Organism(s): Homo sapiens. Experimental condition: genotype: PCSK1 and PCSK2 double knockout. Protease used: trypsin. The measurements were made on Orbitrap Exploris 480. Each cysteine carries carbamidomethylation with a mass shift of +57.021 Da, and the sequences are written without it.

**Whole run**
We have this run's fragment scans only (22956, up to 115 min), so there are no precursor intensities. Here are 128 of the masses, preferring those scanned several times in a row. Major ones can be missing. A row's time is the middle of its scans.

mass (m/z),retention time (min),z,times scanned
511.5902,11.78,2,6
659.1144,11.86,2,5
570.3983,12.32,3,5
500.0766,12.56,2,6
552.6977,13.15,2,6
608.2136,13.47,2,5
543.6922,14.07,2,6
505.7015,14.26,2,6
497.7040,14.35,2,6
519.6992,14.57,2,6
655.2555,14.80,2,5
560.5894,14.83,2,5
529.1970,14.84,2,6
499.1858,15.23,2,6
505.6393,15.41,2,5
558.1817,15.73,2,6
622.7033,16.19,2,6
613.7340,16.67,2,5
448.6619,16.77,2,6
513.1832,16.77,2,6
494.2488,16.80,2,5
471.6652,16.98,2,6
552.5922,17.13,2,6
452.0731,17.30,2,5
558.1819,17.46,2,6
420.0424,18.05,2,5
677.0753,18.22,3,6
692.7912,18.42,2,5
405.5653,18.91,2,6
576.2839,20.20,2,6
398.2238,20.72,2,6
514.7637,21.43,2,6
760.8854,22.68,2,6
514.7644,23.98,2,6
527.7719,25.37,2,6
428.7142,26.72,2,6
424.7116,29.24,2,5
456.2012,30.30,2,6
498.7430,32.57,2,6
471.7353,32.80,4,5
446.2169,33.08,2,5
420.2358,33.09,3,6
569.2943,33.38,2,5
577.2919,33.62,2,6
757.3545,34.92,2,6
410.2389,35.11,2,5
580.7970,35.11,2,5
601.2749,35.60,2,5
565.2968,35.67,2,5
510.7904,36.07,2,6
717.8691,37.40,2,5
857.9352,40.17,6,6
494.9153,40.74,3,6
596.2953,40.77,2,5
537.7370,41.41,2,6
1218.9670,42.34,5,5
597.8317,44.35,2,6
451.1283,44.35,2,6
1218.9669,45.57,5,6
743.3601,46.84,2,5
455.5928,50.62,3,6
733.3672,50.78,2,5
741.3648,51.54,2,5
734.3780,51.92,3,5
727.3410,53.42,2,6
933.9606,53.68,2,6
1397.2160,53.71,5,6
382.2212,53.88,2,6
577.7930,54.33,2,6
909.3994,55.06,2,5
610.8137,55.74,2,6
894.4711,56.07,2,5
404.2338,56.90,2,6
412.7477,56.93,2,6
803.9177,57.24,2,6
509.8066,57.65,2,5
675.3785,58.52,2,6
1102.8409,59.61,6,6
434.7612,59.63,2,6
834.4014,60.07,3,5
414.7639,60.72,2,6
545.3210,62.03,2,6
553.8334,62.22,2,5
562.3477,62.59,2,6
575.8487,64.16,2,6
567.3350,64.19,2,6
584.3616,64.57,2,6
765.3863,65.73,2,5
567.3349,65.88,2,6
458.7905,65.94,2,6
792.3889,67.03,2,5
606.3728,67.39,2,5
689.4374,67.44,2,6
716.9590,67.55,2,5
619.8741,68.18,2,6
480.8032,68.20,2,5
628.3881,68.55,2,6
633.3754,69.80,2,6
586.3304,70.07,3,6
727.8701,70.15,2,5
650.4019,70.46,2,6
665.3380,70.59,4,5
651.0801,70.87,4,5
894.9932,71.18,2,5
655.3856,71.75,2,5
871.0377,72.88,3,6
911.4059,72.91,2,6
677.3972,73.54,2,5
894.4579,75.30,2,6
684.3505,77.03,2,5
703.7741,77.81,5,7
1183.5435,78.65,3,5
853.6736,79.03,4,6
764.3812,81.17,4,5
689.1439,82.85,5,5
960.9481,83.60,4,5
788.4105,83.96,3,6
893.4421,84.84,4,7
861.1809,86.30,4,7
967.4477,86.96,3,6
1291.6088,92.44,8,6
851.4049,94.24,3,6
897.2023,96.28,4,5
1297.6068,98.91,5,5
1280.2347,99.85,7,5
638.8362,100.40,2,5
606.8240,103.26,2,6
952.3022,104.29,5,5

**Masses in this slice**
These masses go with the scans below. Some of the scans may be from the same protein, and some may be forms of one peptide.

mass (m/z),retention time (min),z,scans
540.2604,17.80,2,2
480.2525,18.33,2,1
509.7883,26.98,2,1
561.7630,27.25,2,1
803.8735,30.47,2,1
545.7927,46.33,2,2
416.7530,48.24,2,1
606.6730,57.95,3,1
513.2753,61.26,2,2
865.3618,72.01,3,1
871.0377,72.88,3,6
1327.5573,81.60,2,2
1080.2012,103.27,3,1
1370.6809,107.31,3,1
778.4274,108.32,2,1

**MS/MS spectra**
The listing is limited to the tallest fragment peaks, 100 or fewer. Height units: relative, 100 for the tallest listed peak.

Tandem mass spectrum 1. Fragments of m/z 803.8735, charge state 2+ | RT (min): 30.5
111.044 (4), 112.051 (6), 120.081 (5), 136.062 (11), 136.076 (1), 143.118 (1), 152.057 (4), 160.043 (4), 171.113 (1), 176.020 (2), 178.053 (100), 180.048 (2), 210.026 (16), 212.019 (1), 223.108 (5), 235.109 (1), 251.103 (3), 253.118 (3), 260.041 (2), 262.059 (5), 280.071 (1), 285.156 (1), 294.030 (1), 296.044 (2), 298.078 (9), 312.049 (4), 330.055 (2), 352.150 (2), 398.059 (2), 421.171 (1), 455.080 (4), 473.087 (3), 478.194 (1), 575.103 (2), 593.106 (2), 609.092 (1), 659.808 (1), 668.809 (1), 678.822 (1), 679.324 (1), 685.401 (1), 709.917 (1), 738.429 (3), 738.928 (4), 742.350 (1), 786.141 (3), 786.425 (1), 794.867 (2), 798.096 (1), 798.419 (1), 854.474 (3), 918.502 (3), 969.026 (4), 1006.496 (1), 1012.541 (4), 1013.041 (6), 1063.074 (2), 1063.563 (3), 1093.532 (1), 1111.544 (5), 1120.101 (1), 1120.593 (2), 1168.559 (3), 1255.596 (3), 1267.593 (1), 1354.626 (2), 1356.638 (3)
Interpretation: SYTSGPGSRISSSSFS
Confidence in the match: confident
Marked peaks: 223.108 a2; 1111.544 y11; 120.081 imm(F); 1168.559 y12; 1255.596 y13; 251.103 b2; 1356.638 y14; 253.118 y2; 1354.626 b14; 352.150 b3; 794.867 precursor-H2O²⁺; 668.809 b14-H2O²⁺; 478.194 b5-H2O; 136.076 imm(Y); 235.109 y2-H2O; 742.350 b15-H2O²⁺; 1093.532 b11; 1267.593 b13; 421.171 b4-H2O; 679.324 y14²⁺ isotope; 678.822 y14²⁺; 1006.496 b10

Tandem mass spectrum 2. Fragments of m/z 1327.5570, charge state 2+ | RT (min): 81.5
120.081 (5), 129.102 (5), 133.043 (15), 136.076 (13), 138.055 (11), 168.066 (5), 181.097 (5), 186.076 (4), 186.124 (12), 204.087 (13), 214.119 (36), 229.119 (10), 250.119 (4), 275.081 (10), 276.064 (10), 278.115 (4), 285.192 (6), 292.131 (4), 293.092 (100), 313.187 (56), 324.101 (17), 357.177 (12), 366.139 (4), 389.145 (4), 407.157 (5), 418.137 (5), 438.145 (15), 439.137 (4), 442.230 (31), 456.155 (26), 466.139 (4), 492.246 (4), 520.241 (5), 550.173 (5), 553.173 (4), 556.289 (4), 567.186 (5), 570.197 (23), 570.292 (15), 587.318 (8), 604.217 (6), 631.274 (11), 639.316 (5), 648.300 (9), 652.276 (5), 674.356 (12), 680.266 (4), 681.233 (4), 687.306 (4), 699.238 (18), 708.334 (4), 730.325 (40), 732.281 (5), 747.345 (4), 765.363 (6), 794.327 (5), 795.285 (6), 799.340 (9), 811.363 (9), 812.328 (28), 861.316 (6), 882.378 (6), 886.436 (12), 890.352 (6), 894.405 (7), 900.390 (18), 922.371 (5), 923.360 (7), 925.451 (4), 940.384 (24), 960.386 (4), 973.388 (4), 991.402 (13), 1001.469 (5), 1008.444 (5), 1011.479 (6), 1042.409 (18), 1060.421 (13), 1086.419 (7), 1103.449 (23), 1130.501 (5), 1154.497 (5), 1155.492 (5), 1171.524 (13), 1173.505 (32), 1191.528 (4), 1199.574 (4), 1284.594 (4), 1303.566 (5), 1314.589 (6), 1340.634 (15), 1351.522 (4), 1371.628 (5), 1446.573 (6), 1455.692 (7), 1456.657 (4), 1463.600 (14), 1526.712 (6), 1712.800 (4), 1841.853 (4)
Interpretation: [Carbamyl]-GIVEQCCTSICSLYQLENYCN
Confidence in the match: fairly confident
Marked peaks: 293.092 y2; 313.187 b3; 730.325 b6; 214.119 b2; 1173.505 b10-H2O; 442.230 b4; 812.328 y6; 456.155 y3; 940.384 y7; 1103.449 y8; 570.197 y4; 699.238 y5; 324.101 internal YC; 438.145 y3-H2O; 570.292 b5; 133.043 imm(C(cam)); 1463.600 y11; 1060.421 b9-H2O; 136.076 imm(Y); 991.402 b8; 357.177 internal VEQ; 186.124 a2; 275.081 y2-H2O; 276.064 y2-NH3; 229.119 internal VE; 923.360 y7-NH3; 1086.419 y8-NH3; 285.192 a3; 890.352 b7; 1446.573 y11-NH3; 1303.566 y10; 520.241 internal LENY; 418.137 internal EQC; 922.371 y7-H2O; 567.186 internal ENYC; 407.157 internal ENY; 550.173 internal QCCT; 553.173 y4-NH3; 1191.528 b10; 278.115 internal NY; 292.131 internal YQ; 681.233 y5-H2O; 973.388 b8-H2O; 492.246 internal SLYQ; 389.145 internal ENY-H2O; 250.119 internal NY-CO

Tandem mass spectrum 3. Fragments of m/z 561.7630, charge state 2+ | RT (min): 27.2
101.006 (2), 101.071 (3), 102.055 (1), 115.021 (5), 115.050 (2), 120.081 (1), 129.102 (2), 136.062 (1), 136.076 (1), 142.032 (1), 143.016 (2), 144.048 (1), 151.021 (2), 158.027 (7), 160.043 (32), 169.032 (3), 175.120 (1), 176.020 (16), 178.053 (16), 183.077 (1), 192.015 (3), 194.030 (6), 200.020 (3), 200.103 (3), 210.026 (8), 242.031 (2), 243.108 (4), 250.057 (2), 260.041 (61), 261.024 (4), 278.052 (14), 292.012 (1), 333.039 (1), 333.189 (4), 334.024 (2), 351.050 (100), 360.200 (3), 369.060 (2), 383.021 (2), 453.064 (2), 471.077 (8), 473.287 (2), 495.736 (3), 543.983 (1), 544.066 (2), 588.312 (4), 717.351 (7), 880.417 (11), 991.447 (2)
Interpretation: [Carbamyl]-AQYEDIANR
Confidence in the match: tentative
Marked peaks: 880.417 y7; 717.351 y6; 588.312 y5; 243.108 b2; 360.200 y3; 495.736 y8-H2O²⁺; 101.071 imm(Q); 473.287 y4; 115.050 b1; 991.447 y8-NH3; 136.076 imm(Y); 175.120 y1; 102.055 imm(E)

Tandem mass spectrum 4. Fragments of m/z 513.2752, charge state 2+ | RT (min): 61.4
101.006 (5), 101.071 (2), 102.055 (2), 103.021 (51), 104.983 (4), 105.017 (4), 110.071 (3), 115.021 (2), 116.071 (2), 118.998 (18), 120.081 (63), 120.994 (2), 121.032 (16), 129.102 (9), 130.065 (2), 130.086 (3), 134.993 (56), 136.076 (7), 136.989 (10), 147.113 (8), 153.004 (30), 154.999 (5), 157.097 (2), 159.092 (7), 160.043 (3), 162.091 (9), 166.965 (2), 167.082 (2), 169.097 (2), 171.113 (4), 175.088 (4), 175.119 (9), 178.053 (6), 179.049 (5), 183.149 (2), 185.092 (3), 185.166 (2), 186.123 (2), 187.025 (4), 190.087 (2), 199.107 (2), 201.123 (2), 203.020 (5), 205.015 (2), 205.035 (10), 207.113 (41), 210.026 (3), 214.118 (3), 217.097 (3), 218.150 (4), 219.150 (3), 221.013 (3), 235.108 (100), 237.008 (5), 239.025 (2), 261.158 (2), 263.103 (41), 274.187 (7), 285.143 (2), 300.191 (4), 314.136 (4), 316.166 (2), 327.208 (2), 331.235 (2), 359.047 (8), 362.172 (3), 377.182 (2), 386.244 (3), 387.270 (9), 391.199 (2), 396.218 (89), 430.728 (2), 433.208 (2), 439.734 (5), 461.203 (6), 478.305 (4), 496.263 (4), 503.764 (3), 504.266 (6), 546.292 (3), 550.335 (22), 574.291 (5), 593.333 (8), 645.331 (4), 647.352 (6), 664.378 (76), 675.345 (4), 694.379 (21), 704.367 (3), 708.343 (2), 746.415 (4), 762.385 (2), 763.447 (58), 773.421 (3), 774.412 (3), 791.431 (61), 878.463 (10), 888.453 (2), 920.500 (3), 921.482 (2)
Interpretation: FSPTDFLAK
Confidence in the match: confident
Marked peaks: 235.108 b2; 396.218 y7²⁺; 120.081 imm(F); 791.431 y7; 207.113 a2; 263.103 internal DF; 694.379 y6; 878.463 y8; 129.102 y1-H2O; 147.113 y1; 593.333 y5; 504.266 precursor-H2O²⁺; 461.203 internal PTDF; 439.734 y8²⁺; 574.291 internal PTDFL; 218.150 y2; 478.305 y4; 314.136 internal PTD; 171.113 internal PT-CO; 130.086 y1-NH3; 185.092 internal SP; 773.421 y7-H2O; 217.097 b2-H2O; 199.107 internal PT; 433.208 b4; 331.235 y3; 430.728 y8-H2O²⁺; 167.082 internal SP-H2O; 201.123 y2-NH3; 261.158 internal FL; 157.097 internal SP-CO

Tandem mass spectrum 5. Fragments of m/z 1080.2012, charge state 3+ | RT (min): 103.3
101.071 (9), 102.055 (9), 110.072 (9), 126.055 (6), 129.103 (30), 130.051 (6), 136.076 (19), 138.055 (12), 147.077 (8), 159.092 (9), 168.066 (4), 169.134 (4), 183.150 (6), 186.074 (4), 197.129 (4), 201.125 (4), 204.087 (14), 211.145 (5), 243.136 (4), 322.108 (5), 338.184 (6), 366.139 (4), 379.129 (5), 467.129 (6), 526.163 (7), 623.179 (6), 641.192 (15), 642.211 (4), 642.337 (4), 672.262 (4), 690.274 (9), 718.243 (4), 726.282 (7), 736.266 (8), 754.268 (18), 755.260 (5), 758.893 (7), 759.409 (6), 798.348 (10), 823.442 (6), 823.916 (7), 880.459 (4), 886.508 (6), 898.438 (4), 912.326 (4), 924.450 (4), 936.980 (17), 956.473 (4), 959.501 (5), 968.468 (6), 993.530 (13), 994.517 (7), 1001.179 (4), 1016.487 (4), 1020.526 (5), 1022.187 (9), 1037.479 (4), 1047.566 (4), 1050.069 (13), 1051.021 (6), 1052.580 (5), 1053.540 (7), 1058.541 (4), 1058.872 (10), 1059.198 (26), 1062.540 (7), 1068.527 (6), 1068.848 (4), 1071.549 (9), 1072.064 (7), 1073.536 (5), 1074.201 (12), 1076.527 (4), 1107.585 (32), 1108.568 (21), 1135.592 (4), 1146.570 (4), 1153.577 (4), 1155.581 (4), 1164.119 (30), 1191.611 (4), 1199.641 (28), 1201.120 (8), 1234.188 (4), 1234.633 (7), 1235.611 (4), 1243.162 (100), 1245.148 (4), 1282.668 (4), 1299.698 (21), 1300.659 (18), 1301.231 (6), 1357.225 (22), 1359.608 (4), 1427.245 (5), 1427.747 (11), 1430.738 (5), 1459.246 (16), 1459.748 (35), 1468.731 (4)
Interpretation: SSM[Oxidation]GM[Oxidation]DISAIDLINIESFSSRVVSLSEYR
Confidence in the match: confident
Marked peaks: 1243.162 y22²⁺; 1459.748 y26²⁺ isotope; 1107.585 y19²⁺; 1164.119 y20²⁺; 1199.641 y21²⁺; 1357.225 y24²⁺; 1299.698 y23²⁺; 136.076 imm(Y); 754.268 b7; 936.980 y16²⁺; 1459.246 y26²⁺; 641.192 b6; 993.530 y17²⁺; 1050.069 y18²⁺; 1074.201 precursor-H2O³⁺; 1427.747 y26-CH4SO²⁺ isotope; 690.274 b7-CH4SO; 102.055 imm(E); 736.266 b7-H2O; 147.077 a2; 758.893 y13²⁺; 526.163 b5; 726.282 a7; 1234.633 y22-NH3²⁺; 338.184 y2; 623.179 b6-H2O; 467.129 internal M[Oxidation]GM[Oxidation]D; 1430.738 y25²⁺; 1427.245 y26-CH4SO²⁺; 379.129 b4; 322.108 b3; 912.326 b9; 1282.668 y11; 1155.581 y20-NH3²⁺; 201.125 internal IS; 243.136 internal IE

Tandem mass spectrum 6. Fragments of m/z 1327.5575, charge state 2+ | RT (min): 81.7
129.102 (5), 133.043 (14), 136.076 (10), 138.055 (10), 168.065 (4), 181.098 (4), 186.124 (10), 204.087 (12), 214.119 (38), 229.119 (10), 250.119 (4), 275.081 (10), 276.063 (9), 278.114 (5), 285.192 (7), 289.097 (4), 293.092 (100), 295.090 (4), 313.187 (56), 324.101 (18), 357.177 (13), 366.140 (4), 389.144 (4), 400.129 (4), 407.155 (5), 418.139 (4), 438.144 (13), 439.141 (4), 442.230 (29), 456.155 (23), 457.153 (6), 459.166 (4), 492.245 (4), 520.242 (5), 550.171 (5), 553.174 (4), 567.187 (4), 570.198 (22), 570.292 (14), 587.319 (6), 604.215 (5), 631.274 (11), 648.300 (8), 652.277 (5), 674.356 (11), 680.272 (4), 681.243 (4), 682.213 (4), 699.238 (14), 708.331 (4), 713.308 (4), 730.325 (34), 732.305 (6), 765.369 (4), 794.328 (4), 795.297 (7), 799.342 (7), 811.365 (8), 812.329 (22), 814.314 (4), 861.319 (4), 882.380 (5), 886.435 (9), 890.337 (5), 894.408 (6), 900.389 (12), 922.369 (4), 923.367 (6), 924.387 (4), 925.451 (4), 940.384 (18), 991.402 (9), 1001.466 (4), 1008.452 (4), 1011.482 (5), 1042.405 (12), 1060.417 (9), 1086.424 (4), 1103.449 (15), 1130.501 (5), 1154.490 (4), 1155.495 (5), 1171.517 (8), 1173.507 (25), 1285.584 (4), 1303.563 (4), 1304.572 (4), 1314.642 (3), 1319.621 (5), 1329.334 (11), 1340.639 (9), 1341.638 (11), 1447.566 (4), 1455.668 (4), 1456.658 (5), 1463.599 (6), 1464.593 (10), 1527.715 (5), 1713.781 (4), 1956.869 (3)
The same precursor as scan 2 and at about the same time. Shared peaks include scan 2's y3, y4, y5, y6, y7, y8, y10 and y11.
Interpretation: [Carbamyl]-GIVEQCCTSICSLYQLENYCN
Confidence in the match: fairly confident
Marked peaks: 293.092 y2; 313.187 b3; 214.119 b2; 730.325 b6; 442.230 b4; 1173.507 b10-H2O; 456.155 y3; 570.198 y4; 812.329 y6; 324.101 internal YC; 940.384 y7; 1103.449 y8; 699.238 y5; 133.043 imm(C(cam)); 570.292 b5; 357.177 internal VEQ; 438.144 y3-H2O; 186.124 a2; 229.119 internal VE; 136.076 imm(Y); 275.081 y2-H2O; 1464.593 y11 isotope; 276.063 y2-NH3; 1060.417 b9-H2O; 991.402 b8; 795.297 y6-NH3; 285.192 a3; 1463.599 y11; 923.367 y7-NH3; 278.114 internal NY; 520.242 internal LENY; 407.155 internal ENY; 1304.572 y10 isotope; 1086.424 y8-NH3; 553.174 y4-NH3; 389.144 internal ENY-H2O; 289.097 internal QC; 682.213 y5-NH3; 418.139 internal EQC; 922.369 y7-H2O; 400.129 internal EQC-H2O; 1303.563 y10; 250.119 internal NY-CO; 567.187 internal ENYC; 492.245 internal SLYQ

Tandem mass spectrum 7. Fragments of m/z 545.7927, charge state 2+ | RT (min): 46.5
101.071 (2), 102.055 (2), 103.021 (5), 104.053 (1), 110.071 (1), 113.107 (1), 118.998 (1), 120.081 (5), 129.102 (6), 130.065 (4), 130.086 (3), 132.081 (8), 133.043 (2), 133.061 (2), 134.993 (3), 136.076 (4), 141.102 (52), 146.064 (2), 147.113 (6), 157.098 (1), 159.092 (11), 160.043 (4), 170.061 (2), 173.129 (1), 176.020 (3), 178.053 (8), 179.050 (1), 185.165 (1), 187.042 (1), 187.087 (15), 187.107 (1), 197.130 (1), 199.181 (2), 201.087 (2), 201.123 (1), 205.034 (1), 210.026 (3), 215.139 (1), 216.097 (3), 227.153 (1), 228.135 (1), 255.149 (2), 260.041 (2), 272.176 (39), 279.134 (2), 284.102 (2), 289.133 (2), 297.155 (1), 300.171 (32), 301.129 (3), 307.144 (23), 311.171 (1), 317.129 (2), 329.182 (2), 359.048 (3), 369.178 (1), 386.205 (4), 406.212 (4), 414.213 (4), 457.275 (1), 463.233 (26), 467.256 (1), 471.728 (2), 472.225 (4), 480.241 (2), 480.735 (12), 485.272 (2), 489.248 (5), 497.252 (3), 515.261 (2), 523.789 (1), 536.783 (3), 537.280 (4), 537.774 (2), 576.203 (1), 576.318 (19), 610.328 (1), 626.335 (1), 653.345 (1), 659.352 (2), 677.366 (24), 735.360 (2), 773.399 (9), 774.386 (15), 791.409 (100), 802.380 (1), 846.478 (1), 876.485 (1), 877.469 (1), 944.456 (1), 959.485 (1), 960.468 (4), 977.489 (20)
Interpretation: LWNTLGVCK
Confidence in the match: confident
Marked peaks: 791.409 y7; 272.176 a2; 300.171 b2; 463.233 y4; 677.366 y6; 307.144 y2; 977.489 y8; 576.318 y5; 774.386 y7-NH3; 480.735 y8-NH3²⁺; 159.092 imm(W); 773.399 y7-H2O; 147.113 y1; 129.102 y1-H2O; 489.248 y8²⁺; 960.468 y8-NH3; 386.205 internal NTLG; 414.213 b3; 537.280 precursor-NH3²⁺; 406.212 y3; 301.129 internal WN; 536.783 precursor-H2O²⁺; 216.097 internal NT; 497.252 b4-H2O; 130.086 y1-NH3; 289.133 y2-H2O; 317.129 internal GVC; 515.261 b4; 133.043 imm(C(cam)); 659.352 y6-H2O; 480.241 y8-H2O²⁺; 329.182 internal NTL; 959.485 y8-H2O; 215.139 internal TL; 157.098 internal GV; 311.171 internal NTL-H2O; 197.130 internal TL-H2O

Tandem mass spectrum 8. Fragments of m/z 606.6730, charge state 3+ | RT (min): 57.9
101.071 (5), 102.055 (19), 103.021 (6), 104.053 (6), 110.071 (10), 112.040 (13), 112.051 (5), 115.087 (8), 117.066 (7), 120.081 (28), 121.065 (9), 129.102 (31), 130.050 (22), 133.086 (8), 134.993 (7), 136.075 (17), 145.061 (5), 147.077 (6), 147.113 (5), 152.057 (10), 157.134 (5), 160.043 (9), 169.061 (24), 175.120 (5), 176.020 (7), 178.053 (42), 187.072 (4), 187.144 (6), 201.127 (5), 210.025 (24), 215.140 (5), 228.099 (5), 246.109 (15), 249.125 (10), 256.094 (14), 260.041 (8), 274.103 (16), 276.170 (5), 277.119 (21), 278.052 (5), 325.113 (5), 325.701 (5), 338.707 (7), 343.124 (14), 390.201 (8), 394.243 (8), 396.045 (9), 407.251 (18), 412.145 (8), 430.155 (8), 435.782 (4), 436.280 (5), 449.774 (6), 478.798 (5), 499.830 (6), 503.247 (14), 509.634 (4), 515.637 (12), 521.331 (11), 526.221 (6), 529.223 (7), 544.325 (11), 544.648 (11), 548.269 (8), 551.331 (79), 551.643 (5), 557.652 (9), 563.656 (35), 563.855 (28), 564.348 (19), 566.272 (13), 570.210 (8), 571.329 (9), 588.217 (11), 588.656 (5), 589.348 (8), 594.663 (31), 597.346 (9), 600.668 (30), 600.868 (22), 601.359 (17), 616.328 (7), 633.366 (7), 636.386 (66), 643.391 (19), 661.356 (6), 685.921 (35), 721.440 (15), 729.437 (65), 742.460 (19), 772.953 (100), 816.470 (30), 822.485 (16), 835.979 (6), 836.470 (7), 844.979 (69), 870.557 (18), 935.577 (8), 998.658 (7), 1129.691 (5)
Interpretation: [Acetyl]-SGSSSVAAMKKVVQQLR
Confidence in the match: confident
Marked peaks: 772.953 y14²⁺; 844.979 y16²⁺; 636.386 y11²⁺; 729.437 y13²⁺; 685.921 y12²⁺; 563.656 y16³⁺; 816.470 y15²⁺; 600.668 precursor-H2O³⁺; 169.061 b2-H2O; 600.868 y10²⁺; 130.050 b1; 102.055 a1; 643.391 y5; 742.460 y6; 870.557 y7; 274.103 b3; 246.109 a3; 343.124 b4-H2O; 256.094 b3-H2O; 515.637 y14³⁺; 544.648 y15³⁺; 544.325 y4; 430.155 b5-H2O; 529.223 b6-H2O; 117.066 internal GS-CO; 998.658 y8; 836.470 y16-NH3²⁺; 499.830 y8²⁺; 104.053 imm(M); 835.979 y16-H2O²⁺; 175.120 y1; 101.071 imm(Q); 1129.691 y9; 145.061 internal GS; 436.280 y7²⁺ isotope; 187.072 b2; 435.782 y7²⁺

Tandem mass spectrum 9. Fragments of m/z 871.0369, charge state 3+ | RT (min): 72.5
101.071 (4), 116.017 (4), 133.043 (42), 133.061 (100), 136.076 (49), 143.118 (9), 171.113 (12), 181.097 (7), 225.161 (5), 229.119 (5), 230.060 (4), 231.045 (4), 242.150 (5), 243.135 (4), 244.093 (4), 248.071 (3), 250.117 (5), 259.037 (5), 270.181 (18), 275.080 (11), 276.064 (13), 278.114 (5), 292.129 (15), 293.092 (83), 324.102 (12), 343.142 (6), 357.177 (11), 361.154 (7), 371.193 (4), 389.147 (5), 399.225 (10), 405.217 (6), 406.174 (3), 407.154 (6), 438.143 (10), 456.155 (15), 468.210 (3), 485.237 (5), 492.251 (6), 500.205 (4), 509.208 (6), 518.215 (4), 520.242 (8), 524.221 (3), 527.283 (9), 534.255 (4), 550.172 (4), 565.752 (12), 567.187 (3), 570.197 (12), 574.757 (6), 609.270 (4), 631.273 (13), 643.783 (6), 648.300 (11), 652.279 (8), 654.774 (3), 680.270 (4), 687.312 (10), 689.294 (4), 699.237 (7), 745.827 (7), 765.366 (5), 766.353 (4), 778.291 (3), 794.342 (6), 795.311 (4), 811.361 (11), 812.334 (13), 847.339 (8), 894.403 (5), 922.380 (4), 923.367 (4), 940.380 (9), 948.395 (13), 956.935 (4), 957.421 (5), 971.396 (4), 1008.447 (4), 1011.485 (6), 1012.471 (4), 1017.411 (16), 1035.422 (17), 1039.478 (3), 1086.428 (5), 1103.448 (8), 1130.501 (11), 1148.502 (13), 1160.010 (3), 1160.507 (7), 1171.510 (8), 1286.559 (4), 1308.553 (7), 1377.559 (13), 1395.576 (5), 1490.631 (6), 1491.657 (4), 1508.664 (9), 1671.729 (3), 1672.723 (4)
Against scan 2, this peptide measures about 43.01 Da lighter. Recurring here: that scan's y2, y3, y4, y5, y6, y7 and y8. Moved by the same mass: scan 2's b2 to 171.113, b3 to 270.181, b4 to 399.225, b5 to 527.283, b6 to 687.312.
Interpretation: GIVEQCCTSICSLYQLENYCN
Confidence in the match: confident
Marked peaks: 133.061 y1; 293.092 y2; 136.076 imm(Y); 133.043 imm(C(cam)); 270.181 b3; 1035.422 b9; 1017.411 b9-H2O; 456.155 y3; 292.129 internal YQ; 1377.559 b12-H2O; 812.334 y6; 276.064 y2-NH3; 1148.502 b10; 948.395 b8; 171.113 b2; 324.102 internal YC; 570.197 y4; 1130.501 b10-H2O; 357.177 internal VEQ; 275.080 y2-H2O; 687.312 b6; 399.225 b4; 438.143 y3-H2O; 527.283 b5; 143.118 a2; 940.380 y7; 1508.664 b13; 1103.448 y8; 847.339 b7; 520.242 internal LENY; 361.154 internal SIC; 699.237 y5; 1308.553 b11; 407.154 internal ENY; 1490.631 b13-H2O; 343.142 internal SIC-H2O; 405.217 internal LYQ; 1395.576 b12; 1086.428 y8-NH3; 229.119 internal VE; 389.147 internal ENY-H2O; 250.117 internal NY-CO; 278.114 internal NY; 242.150 internal QL; 485.237 internal QLEN; 371.193 internal QLE; 534.255 internal YQLE; 230.060 internal CS-H2O; 1491.657 b13-NH3; 244.093 internal EN; 1286.559 y10-NH3; 795.311 y6-NH3; 101.071 imm(Q); 243.135 internal LE; 922.380 y7-H2O; 550.172 internal QCCT; 1672.723 b14 isotope; 923.367 y7-NH3; 567.187 internal ENYC; 248.071 internal CS; 524.221 internal CSLY; 1671.729 b14

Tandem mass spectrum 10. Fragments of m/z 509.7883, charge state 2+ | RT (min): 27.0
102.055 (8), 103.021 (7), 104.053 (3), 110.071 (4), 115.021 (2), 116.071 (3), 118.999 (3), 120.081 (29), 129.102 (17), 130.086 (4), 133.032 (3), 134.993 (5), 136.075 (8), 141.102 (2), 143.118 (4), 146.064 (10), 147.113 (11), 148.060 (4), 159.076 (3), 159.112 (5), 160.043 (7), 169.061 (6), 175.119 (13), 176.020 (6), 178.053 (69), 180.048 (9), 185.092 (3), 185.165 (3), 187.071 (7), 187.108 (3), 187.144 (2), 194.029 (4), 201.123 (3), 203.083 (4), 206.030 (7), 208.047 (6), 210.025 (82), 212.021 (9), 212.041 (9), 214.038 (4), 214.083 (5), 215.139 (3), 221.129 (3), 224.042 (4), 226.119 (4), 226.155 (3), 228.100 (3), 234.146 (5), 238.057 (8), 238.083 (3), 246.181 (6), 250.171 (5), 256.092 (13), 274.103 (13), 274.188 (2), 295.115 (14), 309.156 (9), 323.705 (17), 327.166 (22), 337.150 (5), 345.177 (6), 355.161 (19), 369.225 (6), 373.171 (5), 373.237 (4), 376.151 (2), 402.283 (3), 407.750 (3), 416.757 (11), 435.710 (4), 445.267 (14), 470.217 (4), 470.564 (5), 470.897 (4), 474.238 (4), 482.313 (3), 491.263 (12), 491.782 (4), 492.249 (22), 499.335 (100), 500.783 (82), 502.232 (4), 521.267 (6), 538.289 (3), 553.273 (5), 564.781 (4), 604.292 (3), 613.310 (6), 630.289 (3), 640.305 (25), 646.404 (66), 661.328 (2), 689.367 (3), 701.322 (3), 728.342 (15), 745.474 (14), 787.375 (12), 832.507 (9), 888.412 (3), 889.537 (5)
Interpretation: EGSVFPKVR
Confidence in the match: confident
Marked peaks: 499.335 y4; 500.783 precursor-H2O²⁺; 646.404 y5; 120.081 imm(F); 355.161 b4-H2O; 323.705 y5²⁺; 445.267 y8²⁺; 745.474 y6; 256.092 b3-H2O; 175.119 y1; 274.103 b3; 416.757 y7²⁺; 832.507 y7; 102.055 a1; 187.071 b2; 345.177 a4; 169.061 b2-H2O; 159.112 internal SV-CO; 373.171 b4; 250.171 y4²⁺; 373.237 y6²⁺; 502.232 b5-H2O; 402.283 y3; 226.155 internal PK; 482.313 y4-NH3; 159.076 a2; 407.750 y7-H2O²⁺; 187.108 internal SV; 274.188 y2

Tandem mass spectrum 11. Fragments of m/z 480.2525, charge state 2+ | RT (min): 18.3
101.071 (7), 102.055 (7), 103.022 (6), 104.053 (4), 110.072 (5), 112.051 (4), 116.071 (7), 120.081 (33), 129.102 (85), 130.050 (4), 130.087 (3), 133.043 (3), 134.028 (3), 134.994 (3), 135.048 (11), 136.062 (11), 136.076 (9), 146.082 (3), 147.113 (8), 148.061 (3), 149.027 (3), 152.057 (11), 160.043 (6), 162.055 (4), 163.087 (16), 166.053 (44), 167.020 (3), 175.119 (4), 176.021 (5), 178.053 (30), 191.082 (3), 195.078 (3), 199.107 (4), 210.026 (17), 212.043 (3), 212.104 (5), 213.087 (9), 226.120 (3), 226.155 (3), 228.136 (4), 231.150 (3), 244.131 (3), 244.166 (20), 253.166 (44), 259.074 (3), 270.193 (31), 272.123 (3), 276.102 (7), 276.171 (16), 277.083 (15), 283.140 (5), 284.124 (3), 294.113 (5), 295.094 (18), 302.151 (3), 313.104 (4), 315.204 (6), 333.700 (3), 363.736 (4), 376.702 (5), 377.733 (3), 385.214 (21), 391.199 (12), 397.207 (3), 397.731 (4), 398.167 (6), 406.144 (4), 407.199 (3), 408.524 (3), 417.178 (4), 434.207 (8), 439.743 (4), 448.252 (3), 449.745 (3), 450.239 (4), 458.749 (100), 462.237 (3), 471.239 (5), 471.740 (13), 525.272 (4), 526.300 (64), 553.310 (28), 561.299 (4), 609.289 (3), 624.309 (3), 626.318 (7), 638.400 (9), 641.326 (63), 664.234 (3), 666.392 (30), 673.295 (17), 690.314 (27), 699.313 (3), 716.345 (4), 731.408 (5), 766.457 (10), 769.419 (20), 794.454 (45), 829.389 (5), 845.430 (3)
Interpretation: [Carbamyl]-FKDPNAPK
Confidence in the match: fairly confident
Marked peaks: 129.102 y1-H2O; 526.300 y5; 641.326 y6; 120.081 imm(F); 385.214 y7²⁺; 769.419 y7; 244.166 y2; 163.087 a1; 471.740 precursor-NH3²⁺; 147.113 y1; 434.207 b3; 315.204 y3; 398.167 internal DPNA; 283.140 internal PNA; 376.702 y7-NH3²⁺; 417.178 b3-NH3; 716.345 b6; 226.155 y2-H2O; 191.082 b1; 130.087 y1-NH3; 302.151 b2-NH3; 407.199 b7²⁺; 699.313 b6-NH3

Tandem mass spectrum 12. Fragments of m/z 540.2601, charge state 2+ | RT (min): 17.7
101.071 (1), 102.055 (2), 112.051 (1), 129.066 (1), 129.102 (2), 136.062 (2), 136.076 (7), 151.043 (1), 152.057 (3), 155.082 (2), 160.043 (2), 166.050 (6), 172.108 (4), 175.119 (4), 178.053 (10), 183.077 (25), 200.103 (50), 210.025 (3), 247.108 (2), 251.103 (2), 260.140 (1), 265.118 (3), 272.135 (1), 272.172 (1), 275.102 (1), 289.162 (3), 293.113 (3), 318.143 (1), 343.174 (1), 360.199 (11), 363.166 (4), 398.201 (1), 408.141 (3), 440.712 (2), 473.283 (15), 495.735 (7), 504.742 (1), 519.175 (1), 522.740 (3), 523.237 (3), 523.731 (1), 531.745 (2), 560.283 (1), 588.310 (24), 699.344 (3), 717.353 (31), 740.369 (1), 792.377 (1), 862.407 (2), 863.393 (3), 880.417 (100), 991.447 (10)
Interpretation: AQYEDIANR
Confidence in the match: confident
Marked peaks: 880.417 y7; 200.103 b2; 717.353 y6; 183.077 b2-NH3; 588.310 y5; 473.283 y4; 360.199 y3; 991.447 y8-NH3; 495.735 y8-H2O²⁺; 136.076 imm(Y); 363.166 b3; 175.119 y1; 172.108 a2; 265.118 internal YE-CO; 293.113 internal YE; 289.162 y2; 699.344 y6-H2O; 408.141 internal YED; 863.393 y7-NH3; 531.745 precursor-NH3²⁺; 102.055 imm(E); 440.712 y7²⁺; 862.407 y7-H2O; 101.071 imm(Q); 343.174 y3-NH3; 275.102 internal YE-H2O; 272.135 y2-NH3; 504.742 y8²⁺

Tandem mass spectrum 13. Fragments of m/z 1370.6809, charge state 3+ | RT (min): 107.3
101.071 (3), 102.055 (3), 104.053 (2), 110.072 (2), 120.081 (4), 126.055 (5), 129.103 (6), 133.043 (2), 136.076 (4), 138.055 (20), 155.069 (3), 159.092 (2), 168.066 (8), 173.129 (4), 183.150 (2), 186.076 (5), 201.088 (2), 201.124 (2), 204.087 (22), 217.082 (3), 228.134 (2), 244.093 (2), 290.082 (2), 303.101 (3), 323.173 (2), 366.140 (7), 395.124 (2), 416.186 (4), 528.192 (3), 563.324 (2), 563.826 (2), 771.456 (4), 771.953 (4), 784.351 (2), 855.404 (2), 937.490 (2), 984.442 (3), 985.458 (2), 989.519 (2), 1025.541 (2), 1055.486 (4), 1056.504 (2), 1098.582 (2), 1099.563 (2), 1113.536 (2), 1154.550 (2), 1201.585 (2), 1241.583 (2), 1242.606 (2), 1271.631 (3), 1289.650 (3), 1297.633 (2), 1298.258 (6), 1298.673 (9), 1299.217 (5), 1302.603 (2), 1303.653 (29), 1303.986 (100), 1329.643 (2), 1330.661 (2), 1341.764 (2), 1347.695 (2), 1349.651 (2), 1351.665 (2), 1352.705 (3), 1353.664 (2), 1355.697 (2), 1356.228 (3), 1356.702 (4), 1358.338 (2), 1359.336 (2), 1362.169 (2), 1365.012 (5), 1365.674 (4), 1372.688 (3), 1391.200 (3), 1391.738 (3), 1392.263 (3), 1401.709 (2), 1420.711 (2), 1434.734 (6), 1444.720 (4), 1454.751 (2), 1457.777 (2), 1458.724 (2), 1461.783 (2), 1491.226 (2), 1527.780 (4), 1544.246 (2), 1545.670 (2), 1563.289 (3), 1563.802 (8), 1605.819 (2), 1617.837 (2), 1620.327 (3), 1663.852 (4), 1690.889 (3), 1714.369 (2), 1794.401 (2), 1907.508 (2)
Interpretation: AEPPQCTSLAWSADGQTLFAGYTDN[Deamidated]LVRVWQVTIGTR
Confidence in the match: doubtful
Other candidates: AEPPQCTSLAWSADGQ[Deamidated]TLFAGYTDNLVRVWQVTIGTR (doubtful); AEPPQCTSLAWSADGQTLFAGYTDNLVRVWQ[Deamidated]VTIGTR (doubtful)
The site of the modification is ambiguous.
Marked peaks (best match): 1303.986 y35³⁺; 1298.673 y23²⁺; 1563.802 y28²⁺; 1365.012 precursor-NH3³⁺; 120.081 imm(F); 136.076 imm(Y); 771.953 y13²⁺; 1055.486 b10; 1663.852 y30²⁺; 1391.738 y25²⁺; 1620.327 y29²⁺; 102.055 imm(E); 1271.631 y34³⁺; 101.071 imm(Q); 1289.650 y23-H2O²⁺; 984.442 b9; 201.088 b2; 1025.541 y18²⁺; 159.092 imm(W); 1794.401 y32²⁺; 133.043 imm(C(cam)); 1714.369 y31²⁺; 1241.583 b11; 1347.695 y24-NH3²⁺

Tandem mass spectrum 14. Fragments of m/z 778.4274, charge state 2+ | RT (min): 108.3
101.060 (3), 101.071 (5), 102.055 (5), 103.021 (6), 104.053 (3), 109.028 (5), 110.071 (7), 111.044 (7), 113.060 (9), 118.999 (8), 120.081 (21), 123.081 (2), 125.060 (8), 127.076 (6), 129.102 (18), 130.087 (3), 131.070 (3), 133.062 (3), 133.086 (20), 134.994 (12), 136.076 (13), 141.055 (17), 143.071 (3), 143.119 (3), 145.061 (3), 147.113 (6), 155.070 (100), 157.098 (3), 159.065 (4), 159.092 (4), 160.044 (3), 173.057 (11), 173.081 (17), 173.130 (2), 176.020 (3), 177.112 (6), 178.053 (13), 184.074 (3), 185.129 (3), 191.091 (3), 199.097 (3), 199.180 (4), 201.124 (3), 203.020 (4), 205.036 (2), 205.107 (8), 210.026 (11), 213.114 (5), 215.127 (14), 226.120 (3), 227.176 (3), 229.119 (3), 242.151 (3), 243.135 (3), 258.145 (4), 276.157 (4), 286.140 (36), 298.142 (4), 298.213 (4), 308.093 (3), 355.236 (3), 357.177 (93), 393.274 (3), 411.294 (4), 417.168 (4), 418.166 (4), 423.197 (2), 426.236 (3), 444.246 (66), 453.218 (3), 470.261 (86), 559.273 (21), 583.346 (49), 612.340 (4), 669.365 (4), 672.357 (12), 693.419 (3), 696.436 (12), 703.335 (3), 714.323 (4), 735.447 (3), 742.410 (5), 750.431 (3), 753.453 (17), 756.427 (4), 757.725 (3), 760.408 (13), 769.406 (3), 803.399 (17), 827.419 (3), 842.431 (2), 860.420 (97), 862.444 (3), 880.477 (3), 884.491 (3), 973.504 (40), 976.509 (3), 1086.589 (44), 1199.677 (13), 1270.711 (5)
Interpretation: [Carbamyl]-ELAILLGMLDPAEK
Confidence in the match: fairly confident
Marked peaks: 860.420 y8; 357.177 b3; 470.261 b4; 444.246 y4; 583.346 b5; 1086.589 y10; 973.504 y9; 286.140 b2; 559.273 y5; 129.102 y1-H2O; 803.399 y7; 753.453 b7; 1199.677 y11; 672.357 y6; 696.436 b6; 173.057 b1; 147.113 y1; 102.055 imm(E); 1270.711 y12; 298.142 internal PAE; 411.294 internal LAIL; 258.145 a2; 199.180 internal IL-CO; 298.213 internal LAI; 276.157 y2; 227.176 internal IL; 735.447 b7-H2O; 185.129 internal LA; 884.491 b8; 104.053 imm(M); 130.087 y1-NH3; 229.119 internal LD; 201.124 internal LD-CO; 145.061 a1; 426.236 y4-H2O

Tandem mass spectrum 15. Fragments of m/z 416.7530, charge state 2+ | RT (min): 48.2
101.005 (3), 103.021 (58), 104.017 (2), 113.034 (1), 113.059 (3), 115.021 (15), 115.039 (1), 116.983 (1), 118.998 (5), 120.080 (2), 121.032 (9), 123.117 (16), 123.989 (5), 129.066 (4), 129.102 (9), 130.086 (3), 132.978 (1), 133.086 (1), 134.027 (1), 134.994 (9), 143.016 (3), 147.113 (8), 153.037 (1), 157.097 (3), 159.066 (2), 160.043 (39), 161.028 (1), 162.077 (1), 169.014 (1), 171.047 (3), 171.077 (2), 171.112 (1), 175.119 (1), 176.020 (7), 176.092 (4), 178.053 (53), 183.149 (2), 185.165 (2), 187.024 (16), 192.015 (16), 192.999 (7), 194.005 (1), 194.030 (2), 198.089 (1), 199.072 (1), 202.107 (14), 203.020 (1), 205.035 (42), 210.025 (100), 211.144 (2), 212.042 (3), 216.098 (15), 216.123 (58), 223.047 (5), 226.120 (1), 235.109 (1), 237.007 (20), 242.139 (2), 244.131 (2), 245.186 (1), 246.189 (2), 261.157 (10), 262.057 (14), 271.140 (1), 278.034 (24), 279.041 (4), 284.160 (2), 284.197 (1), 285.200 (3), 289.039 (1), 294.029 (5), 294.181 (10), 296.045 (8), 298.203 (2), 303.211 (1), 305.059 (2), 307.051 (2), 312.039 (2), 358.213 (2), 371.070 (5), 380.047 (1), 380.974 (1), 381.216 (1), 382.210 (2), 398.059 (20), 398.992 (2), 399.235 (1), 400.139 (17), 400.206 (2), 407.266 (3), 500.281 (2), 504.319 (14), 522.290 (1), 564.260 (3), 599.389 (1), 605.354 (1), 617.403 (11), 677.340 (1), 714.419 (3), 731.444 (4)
Interpretation: TNLPIFK
Confidence in the match: fairly confident
Marked peaks: 216.098 b2; 504.319 y4; 617.403 y5; 294.181 y2; 129.102 y1-H2O; 147.113 y1; 731.444 y6; 714.419 y6-NH3; 130.086 y1-NH3; 407.266 y3; 120.080 imm(F); 522.290 b5-NH3; 198.089 b2-H2O; 199.072 b2-NH3

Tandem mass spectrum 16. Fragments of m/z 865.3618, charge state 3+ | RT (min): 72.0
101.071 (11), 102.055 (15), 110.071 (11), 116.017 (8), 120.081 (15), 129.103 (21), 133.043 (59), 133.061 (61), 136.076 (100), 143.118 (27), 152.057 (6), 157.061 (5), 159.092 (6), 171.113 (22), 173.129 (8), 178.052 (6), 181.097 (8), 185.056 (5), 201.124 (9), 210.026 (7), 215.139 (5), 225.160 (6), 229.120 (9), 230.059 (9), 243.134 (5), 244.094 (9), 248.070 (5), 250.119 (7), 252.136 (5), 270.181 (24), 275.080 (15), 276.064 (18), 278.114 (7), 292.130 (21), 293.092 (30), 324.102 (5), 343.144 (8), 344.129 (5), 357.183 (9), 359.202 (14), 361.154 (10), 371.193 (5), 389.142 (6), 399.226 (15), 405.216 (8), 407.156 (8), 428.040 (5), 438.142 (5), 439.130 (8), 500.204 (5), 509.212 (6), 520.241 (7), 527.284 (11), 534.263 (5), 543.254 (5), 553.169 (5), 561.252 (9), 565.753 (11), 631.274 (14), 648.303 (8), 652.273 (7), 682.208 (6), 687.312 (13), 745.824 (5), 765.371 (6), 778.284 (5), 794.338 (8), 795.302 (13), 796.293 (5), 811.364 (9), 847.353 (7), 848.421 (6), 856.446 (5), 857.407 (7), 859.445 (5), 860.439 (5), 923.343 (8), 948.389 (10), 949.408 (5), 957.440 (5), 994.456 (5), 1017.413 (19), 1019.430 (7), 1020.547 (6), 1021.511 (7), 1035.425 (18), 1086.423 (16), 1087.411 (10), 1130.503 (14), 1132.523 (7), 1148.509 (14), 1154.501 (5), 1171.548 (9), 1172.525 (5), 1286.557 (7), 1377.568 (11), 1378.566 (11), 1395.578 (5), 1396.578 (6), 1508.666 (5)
Compared with scan 9, the neutral mass is about 17.03 Da lighter. Shared peaks include that scan's b7, b8, b9, b10, b12, b13, y1 and y2. Shifted by that mass: scan 9's y4 to 553.169, y5 to 682.208, y6 to 795.302, y7 to 923.343, y8 to 1086.423.
Interpretation: GIVEQCCTSICSLYQLEN[Ammonia-loss]YCN
Confidence in the match: leaning
Marked peaks: 136.076 imm(Y); 133.061 y1; 133.043 imm(C(cam)); 293.092 y2; 143.118 a2; 270.181 b3; 171.113 b2; 292.130 internal YQ; 1017.413 b9-H2O; 276.064 y2-NH3; 1035.425 b9; 1086.423 y8; 102.055 imm(E); 275.080 y2-H2O; 399.226 b4; 1130.503 b10-H2O; 1148.509 b10; 687.312 b6; 795.302 y6; 527.284 b5; 101.071 imm(Q); 1378.566 b12-NH3; 1377.568 b12-H2O; 361.154 internal SIC; 948.389 b8; 201.124 internal SI; 230.059 internal CS-H2O; 229.120 internal VE; 173.129 internal SI-CO; 343.144 internal SIC-H2O; 439.130 y3-NH3; 405.216 internal LYQ; 923.343 y7; 1286.557 y10; 847.353 b7; 682.208 y5; 1396.578 b12 isotope; 1508.666 b13; 324.102 internal YC; 243.134 internal LE; 248.070 internal CS; 553.169 y4; 1395.578 b12; 438.142 y3-H2O; 215.139 internal LE-CO; 778.284 y6-NH3; 371.193 internal QLE

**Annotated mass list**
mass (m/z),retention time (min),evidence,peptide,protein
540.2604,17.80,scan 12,AQYEDIANR,KRT8 (or a close relative)
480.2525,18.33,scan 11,[Carbamyl]-FKDPNAPK,HMGB1 (or a close relative)
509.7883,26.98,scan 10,EGSVFPKVR,MUC13
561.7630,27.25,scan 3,[Carbamyl]-AQYEDIANR (only a guess),"KRT8 (or a close relative), if the peptide is right"
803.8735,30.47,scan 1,SYTSGPGSRISSSSFS,KRT8 (or a close relative)
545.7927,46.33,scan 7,LWNTLGVCK,RACK1
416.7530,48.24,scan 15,TNLPIFK,SNX3 (or a close relative)
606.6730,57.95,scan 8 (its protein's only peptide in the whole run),[Acetyl]-SGSSSVAAMKKVVQQLR,GNG5 (rests on one peptide)
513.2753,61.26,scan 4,FSPTDFLAK,LRPPRC
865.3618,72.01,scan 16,GIVEQCCTSICSLYQLEN[Ammonia-loss]YCN (uncertain),"INS, if the peptide is right"
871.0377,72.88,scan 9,GIVEQCCTSICSLYQLENYCN,INS
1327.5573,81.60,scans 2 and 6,[Carbamyl]-GIVEQCCTSICSLYQLENYCN,INS
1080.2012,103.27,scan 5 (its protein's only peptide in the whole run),SSM[Oxidation]GM[Oxidation]DISAIDLINIESFSSRVVSLSEYR,NOP56 (rests on one peptide)
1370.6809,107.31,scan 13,AEPPQCTSLAWSADGQTLFAGYTDN[Deamidated]LVRVWQVTIGTR (only a guess),"RACK1, if the peptide is right"
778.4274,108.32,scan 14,[Carbamyl]-ELAILLGMLDPAEK,PRDX6

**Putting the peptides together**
- Scans 1 and 12: 2 peptides of Keratin, type II cytoskeletal 8 (KRT8, P05787). These scans cover residues 24-39 and 265-273 of its 483 residues. 1 of the peptides could also come from a close relative. Scan 3 may belong here too.